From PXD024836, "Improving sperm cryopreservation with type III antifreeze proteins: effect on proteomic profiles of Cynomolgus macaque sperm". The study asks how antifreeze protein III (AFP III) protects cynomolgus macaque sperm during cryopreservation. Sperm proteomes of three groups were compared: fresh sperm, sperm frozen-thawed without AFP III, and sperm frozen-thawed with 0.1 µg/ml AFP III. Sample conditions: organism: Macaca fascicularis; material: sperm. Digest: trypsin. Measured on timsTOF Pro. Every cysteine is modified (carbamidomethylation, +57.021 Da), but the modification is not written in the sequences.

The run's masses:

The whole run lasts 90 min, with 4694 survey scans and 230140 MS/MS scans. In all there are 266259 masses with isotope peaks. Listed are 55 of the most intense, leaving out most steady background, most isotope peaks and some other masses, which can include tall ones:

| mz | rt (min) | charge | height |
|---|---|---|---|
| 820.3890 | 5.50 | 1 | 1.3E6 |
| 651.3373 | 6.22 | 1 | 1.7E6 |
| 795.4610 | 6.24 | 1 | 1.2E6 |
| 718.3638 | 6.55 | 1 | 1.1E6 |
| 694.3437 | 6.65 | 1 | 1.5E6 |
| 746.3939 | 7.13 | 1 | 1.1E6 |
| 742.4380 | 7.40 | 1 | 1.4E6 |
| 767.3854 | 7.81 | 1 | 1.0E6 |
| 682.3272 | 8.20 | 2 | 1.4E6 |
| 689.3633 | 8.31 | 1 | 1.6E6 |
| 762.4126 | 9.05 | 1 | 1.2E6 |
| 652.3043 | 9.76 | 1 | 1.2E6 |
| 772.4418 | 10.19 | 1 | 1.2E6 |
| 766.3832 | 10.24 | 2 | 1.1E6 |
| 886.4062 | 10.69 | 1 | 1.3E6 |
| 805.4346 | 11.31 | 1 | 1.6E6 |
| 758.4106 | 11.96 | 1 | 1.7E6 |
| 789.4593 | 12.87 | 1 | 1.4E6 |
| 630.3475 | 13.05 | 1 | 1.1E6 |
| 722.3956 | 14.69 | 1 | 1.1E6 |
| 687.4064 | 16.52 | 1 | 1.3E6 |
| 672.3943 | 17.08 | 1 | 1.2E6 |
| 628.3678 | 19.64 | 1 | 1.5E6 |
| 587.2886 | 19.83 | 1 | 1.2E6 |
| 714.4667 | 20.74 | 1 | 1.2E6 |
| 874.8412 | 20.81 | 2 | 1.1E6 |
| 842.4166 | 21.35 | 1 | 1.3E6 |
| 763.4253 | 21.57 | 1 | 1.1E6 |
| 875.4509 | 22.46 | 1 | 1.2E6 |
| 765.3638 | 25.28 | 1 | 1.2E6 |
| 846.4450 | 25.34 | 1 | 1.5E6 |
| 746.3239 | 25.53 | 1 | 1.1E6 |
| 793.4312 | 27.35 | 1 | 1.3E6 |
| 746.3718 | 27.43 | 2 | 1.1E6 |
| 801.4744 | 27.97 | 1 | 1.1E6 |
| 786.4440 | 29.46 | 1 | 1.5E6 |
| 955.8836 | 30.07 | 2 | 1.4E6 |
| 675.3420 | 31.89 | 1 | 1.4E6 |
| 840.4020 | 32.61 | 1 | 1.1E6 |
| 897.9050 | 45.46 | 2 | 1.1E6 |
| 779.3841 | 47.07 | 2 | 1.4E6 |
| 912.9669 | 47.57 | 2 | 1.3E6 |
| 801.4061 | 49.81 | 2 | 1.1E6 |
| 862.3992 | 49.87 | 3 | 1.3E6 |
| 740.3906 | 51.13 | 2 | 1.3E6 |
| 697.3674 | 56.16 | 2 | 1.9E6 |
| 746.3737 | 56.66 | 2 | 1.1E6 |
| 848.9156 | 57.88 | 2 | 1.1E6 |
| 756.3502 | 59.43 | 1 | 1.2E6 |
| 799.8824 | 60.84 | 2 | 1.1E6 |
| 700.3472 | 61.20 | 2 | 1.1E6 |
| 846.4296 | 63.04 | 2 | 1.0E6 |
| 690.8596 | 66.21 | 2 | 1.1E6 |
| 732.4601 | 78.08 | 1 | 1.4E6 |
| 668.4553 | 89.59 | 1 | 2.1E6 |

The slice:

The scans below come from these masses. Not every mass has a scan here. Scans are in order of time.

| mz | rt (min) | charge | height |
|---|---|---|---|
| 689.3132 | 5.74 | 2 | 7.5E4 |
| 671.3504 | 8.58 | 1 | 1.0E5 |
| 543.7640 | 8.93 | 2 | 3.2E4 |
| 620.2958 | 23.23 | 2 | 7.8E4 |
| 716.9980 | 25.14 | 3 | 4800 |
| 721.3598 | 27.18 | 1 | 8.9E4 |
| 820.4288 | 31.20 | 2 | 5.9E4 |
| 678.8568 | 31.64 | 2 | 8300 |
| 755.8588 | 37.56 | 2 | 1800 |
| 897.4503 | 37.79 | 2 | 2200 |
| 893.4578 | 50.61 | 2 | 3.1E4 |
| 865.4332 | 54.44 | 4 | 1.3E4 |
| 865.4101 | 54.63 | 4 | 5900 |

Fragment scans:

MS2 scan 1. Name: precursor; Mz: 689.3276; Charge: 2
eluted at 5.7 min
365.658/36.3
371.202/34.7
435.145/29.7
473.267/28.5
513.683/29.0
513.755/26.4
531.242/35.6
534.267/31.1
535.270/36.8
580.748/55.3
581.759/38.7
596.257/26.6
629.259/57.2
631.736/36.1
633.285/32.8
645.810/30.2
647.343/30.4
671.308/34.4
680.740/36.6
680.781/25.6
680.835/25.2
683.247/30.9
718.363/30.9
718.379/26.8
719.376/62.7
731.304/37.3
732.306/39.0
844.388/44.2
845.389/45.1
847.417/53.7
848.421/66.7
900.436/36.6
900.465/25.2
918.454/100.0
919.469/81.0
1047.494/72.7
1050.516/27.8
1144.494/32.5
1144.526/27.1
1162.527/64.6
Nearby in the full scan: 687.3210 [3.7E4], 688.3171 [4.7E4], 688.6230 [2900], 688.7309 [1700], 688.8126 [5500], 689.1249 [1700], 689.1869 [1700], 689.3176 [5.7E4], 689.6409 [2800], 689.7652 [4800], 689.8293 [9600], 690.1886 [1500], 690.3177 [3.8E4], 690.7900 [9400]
Labelled peaks: 371.202 = y(3), 531.242 = b(5), 534.267 = y(4), 581.759 = y(10)^2, 645.810 = y(11)^2, 647.343 = y(5), 718.379 = y(6), 731.304 = b(7), 844.388 = b(8), 845.389 = b(8) 13C, 847.417 = y(7), 900.465 = y(8)-18, 918.454 = y(8), 1047.494 = y(9), 1144.526 = b(10), 1162.527 = y(10)
Shortlist:
- SKDEAEALYHSK	99%

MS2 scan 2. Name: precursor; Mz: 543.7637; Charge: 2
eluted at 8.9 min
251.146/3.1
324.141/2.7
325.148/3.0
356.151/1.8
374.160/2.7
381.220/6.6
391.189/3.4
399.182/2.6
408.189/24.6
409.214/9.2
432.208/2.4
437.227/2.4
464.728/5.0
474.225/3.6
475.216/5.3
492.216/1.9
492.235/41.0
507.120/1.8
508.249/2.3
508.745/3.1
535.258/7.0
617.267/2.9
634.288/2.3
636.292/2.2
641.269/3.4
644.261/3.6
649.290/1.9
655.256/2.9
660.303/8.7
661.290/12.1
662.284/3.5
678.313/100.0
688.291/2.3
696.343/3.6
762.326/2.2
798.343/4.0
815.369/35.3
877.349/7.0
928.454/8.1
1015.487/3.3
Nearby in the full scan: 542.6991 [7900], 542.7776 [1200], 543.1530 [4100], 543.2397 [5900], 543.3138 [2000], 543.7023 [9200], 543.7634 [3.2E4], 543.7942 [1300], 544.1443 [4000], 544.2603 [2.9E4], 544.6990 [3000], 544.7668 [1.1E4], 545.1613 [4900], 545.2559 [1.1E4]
Labelled peaks: 251.146 = internal LH, 324.141 = internal HW, 374.160 = y(3)-17, 381.220 = a(4), 391.189 = y(3), 399.182 = y(6)-18^2, 408.189 = y(6)^2, 409.214 = b(4), 437.227 = internal LHW, 464.728 = y(7)^2, 474.225 = y(4)-18, 492.235 = y(4), 508.249 = y(8)^2, 660.303 = y(5)-18, 661.290 = y(5)-17, 678.313 = y(5), 696.343 = b(6), 798.343 = y(6)-17, 815.369 = y(6), 928.454 = y(7), 1015.487 = y(8)
Shortlist:
- ASLHWTSER	99%

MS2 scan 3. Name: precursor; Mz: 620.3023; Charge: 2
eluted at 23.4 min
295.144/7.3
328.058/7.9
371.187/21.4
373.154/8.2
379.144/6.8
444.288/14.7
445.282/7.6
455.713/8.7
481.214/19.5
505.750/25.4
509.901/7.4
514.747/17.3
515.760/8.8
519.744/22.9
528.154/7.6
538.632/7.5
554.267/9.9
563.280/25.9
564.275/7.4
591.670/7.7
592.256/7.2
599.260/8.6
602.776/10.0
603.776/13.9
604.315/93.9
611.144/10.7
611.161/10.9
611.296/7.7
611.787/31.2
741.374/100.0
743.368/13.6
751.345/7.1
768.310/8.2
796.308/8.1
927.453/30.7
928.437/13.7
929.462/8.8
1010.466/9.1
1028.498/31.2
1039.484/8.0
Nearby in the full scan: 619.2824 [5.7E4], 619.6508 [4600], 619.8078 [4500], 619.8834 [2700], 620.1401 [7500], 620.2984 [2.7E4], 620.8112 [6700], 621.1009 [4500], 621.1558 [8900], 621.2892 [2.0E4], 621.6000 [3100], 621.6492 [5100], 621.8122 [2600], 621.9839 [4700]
Labelled peaks: 371.187 = y(6)^2, 444.288 = y(4), 455.713 = y(7)-17^2, 481.214 = b(4)-18, 505.750 = y(8)-18^2, 514.747 = y(8)^2, 554.267 = y(9)-18^2, 563.280 = y(9)^2, 604.315 = y(5), 611.296 = p-18^2, 611.787 = p-17^2, 741.374 = y(6), 768.310 = a(6), 796.308 = b(6), 927.453 = y(7), 1028.498 = y(8)
Shortlist:
- NPTWHCIVGR	99%

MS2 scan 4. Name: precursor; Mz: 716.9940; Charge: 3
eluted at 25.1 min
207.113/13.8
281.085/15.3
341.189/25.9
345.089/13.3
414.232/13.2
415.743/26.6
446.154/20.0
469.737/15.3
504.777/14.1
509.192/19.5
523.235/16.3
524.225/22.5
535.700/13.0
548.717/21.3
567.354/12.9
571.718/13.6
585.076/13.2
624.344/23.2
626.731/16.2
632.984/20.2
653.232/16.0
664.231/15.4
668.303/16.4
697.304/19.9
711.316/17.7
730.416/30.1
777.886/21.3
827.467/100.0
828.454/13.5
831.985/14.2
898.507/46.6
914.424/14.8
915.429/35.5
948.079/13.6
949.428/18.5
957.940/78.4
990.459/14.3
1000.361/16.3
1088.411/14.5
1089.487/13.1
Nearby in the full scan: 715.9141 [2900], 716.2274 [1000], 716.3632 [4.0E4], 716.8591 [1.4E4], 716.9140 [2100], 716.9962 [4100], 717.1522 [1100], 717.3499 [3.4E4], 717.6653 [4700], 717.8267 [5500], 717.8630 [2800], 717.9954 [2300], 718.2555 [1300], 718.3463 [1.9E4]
Labelled peaks: 207.113 = a(2), 341.189 = y(3), 414.232 = y(7)^2, 567.354 = y(5), 624.344 = internal PYLLH, 711.316 = p-17^3, 730.416 = y(6), 827.467 = y(7), 898.507 = y(8), 914.424 = y(15)^2, 949.428 = y(16)-17^2, 957.940 = y(16)^2
Shortlist:
- AYSNCQHDFQAPYLLHGK	90%

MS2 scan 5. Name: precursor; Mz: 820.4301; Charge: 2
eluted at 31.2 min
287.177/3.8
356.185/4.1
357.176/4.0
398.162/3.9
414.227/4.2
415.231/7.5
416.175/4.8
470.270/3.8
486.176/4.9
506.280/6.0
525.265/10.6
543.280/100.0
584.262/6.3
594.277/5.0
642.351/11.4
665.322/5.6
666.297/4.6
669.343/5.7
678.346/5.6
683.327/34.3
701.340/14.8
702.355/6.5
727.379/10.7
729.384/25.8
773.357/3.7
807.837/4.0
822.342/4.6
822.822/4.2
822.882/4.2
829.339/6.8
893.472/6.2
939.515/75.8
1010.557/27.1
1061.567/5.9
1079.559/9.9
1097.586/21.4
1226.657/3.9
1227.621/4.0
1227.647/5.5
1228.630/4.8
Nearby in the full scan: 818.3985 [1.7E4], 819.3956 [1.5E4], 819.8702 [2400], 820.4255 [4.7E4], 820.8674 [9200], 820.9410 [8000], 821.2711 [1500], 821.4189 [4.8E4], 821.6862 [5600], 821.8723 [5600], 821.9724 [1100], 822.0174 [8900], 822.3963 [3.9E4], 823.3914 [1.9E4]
Labelled peaks: 357.176 = internal VQE, 414.227 = b(4), 416.175 = internal QESA, 470.270 = y(9)^2, 525.265 = b(5)-18, 543.280 = b(5), 642.351 = y(6), 669.343 = y(13)-17^2, 683.327 = b(7)-18, 701.340 = b(7), 727.379 = y(14)^2, 729.384 = y(7), 893.472 = b(9)-18, 939.515 = y(9), 1010.557 = y(10), 1079.559 = b(11)-18, 1097.586 = b(11), 1226.657 = y(12)
Shortlist:
- VSVQESAPLSVPSSPR	99%

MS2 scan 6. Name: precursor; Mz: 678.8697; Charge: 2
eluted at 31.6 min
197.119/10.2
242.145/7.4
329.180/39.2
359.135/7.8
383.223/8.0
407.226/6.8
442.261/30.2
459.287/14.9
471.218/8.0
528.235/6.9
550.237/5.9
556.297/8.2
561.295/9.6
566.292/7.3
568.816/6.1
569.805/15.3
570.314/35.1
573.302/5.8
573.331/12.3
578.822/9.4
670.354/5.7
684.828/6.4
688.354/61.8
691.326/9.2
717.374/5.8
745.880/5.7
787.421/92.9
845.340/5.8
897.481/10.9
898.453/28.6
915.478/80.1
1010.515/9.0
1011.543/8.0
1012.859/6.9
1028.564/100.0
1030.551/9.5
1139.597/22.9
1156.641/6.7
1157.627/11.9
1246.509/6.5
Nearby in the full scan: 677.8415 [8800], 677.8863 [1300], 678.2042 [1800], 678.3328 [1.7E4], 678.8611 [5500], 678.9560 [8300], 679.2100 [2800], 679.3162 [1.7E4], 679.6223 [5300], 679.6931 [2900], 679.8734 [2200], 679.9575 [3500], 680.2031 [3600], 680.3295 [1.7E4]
Labelled peaks: 242.145 = internal LQ, 329.180 = b(3), 442.261 = b(4), 459.287 = y(4), 556.297 = y(5)-17, 569.805 = y(10)-18^2, 570.314 = b(5), 573.331 = y(5), 670.354 = p-17^2, 688.354 = y(6), 787.421 = y(7), 898.453 = b(8), 915.478 = y(8), 1011.543 = y(9)-17, 1028.564 = y(9), 1139.597 = y(10)-17
Shortlist:
- SLQLQVDNQALK	99%

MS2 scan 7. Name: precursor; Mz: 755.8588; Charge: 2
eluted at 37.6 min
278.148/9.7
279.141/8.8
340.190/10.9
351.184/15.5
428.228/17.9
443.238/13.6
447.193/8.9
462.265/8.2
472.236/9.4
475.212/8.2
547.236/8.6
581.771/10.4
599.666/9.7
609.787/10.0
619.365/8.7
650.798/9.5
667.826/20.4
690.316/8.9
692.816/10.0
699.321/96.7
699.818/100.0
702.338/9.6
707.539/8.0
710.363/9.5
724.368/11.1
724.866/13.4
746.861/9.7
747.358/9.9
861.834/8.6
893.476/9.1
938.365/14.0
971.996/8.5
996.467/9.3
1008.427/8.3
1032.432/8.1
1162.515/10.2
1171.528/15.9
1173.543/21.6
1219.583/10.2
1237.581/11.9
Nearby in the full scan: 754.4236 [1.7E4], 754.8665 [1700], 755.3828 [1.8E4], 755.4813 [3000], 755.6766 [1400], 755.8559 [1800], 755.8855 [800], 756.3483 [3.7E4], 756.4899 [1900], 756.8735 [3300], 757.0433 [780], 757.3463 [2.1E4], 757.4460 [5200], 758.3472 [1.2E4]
Labelled peaks: 340.190 = b(3), 462.265 = y(4), 475.212 = internal PETF, 650.798 = y(11)^2, 690.316 = y(12)-18^2, 699.321 = y(12)^2, 699.818 = y(12)^2 13C, 702.338 = b(6), 746.861 = p-18^2, 747.358 = p-17^2, 1032.432 = b(9)-17, 1162.515 = b(10), 1171.528 = y(10)
Shortlist:
- IPETFNM[Oxidation]AEIMAK	85%
- another sequence or form	15%

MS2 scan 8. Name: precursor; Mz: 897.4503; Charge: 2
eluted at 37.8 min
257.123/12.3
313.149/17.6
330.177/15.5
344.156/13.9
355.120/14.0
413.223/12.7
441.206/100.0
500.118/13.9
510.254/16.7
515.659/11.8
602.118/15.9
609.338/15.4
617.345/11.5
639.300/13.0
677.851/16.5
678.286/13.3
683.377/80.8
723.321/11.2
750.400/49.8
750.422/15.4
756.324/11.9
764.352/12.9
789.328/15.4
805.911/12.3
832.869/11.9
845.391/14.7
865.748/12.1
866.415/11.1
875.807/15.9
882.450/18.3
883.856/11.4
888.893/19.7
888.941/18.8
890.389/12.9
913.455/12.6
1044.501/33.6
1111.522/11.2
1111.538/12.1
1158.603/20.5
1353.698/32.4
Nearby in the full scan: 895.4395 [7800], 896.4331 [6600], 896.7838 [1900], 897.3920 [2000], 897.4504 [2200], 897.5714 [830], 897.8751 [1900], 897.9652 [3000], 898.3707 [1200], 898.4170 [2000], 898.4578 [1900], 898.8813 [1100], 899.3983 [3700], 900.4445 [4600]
Labelled peaks: 313.149 = b(3), 344.156 = internal SQQ, 441.206 = b(4), 683.377 = y(6), 750.400 = b(7), 888.941 = p-17^2, 913.455 = y(8), 1044.501 = y(9), 1111.538 = b(10), 1353.698 = y(12)
Shortlist:
- PSQQPVLMTEPSLNPR	75%
- another sequence or form	25%

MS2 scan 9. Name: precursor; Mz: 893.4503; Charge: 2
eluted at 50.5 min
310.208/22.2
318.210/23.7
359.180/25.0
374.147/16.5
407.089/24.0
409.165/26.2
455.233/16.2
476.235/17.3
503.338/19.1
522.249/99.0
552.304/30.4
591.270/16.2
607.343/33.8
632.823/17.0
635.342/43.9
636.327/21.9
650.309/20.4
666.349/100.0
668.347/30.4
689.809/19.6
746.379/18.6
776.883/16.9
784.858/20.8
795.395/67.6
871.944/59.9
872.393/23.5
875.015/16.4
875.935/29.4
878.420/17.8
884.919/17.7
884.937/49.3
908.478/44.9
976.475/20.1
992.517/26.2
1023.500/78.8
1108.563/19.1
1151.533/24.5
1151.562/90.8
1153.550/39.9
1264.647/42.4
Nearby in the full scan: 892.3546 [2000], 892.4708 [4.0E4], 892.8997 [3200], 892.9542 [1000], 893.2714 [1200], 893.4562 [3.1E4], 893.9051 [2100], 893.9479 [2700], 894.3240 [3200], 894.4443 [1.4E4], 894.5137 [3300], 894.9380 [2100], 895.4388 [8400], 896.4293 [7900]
Labelled peaks: 318.210 = y(2), 409.165 = internal SSAY, 522.249 = b(5), 552.304 = y(4), 607.343 = a(6), 632.823 = y(10)^2, 635.342 = b(6), 666.349 = y(5), 746.379 = b(7)-17, 795.395 = y(6), 878.420 = b(8), 884.937 = p-17^2, 908.478 = y(7), 1023.500 = y(8), 1151.562 = y(9), 1264.647 = y(10)
Shortlist:
- ISSAYLQDIENAYK[Carbamyl]K	75%
- ISSAYLQDIENAYKK[Carbamyl]	10%
Positional isomers that this scan does not fully resolve.

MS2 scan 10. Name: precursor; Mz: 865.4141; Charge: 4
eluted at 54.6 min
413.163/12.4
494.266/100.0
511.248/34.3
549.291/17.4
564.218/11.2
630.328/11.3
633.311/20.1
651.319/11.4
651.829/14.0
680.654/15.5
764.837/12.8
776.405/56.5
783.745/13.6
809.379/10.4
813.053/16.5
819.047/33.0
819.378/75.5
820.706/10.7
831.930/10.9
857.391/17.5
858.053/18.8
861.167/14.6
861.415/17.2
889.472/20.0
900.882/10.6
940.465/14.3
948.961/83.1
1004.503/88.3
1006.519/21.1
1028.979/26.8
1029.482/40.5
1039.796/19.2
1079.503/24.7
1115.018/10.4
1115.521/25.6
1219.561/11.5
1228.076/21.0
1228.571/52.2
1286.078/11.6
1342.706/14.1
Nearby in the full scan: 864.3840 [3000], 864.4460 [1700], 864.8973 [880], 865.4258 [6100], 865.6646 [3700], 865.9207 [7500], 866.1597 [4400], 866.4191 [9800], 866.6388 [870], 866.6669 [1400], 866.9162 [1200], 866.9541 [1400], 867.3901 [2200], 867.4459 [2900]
Labelled peaks: 413.163 = internal DPEA, 494.266 = b(5), 511.248 = internal PGQID, 549.291 = y(9)^2, 630.328 = b(7)-18, 651.319 = b(13)^2, 776.405 = b(8), 819.047 = y(22)^3, 819.378 = y(22)^3 13C, 857.391 = y(23)^3, 889.472 = b(9), 948.961 = y(17)^2, 1004.503 = b(10), 1028.979 = y(18)^2, 1029.482 = y(18)^2 13C, 1079.503 = y(19)^2, 1115.018 = y(20)^2, 1115.521 = y(20)^2 13C, 1219.561 = y(22)-17^2, 1228.076 = y(22)^2, 1228.571 = y(22)^2 13C
Shortlist:
- AHTLAPGQIDPEATCPACSLDVGHQVSMLVQR	90%

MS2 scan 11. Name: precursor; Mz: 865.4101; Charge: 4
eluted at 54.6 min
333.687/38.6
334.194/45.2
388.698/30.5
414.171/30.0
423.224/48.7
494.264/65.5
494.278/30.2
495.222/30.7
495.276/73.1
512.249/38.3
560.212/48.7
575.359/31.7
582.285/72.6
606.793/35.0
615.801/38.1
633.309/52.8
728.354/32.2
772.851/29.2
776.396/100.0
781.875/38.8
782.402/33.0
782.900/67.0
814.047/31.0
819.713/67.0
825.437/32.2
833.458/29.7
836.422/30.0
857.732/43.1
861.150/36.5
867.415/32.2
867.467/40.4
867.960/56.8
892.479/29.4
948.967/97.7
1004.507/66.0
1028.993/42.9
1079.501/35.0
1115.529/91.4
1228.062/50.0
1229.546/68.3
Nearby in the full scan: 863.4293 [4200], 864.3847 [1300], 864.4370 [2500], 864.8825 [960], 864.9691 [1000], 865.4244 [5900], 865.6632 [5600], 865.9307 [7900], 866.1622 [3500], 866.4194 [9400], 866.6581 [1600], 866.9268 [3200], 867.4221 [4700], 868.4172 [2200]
Same precursor as scan 10 and at about the same time. The peaks in common include scan 10's b(5), b(8), b(10), y(17)^2, y(18)^2, y(19)^2 and y(22)^2.
Labelled peaks: 388.698 = b(8)^2, 423.224 = b(4), 494.278 = b(5), 606.793 = b(12)-18^2, 615.801 = b(12)^2, 772.851 = b(15)-18^2, 776.396 = b(8), 781.875 = b(15)^2, 861.150 = p-17^4, 948.967 = y(17)^2, 1004.507 = b(10), 1028.993 = y(18)^2, 1079.501 = y(19)^2, 1228.062 = y(22)^2
Shortlist:
- AHTLAPGQIDPEATCPACSLDVGHQVSMLVQR	60%
- another sequence or form	40%

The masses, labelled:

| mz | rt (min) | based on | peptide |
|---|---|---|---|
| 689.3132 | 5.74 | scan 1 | SKDEAEALYHSK |
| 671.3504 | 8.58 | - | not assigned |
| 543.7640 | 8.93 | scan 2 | ASLHWTSER |
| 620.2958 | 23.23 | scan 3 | NPTWHCIVGR |
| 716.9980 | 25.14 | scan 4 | AYSNCQHDFQAPYLLHGK |
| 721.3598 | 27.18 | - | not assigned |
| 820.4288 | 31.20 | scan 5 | VSVQESAPLSVPSSPR |
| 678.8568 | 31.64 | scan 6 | SLQLQVDNQALK |
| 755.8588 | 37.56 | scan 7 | IPETFNM[Oxidation]AEIMAK |
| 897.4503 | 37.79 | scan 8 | PSQQPVLMTEPSLNPR (uncertain) |
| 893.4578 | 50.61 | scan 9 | ISSAYLQDIENAYK[Carbamyl]K (site uncertain) |
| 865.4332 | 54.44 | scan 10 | AHTLAPGQIDPEATCPACSLDVGHQVSMLVQR |
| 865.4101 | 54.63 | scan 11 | AHTLAPGQIDPEATCPACSLDVGHQVSMLVQR (uncertain) |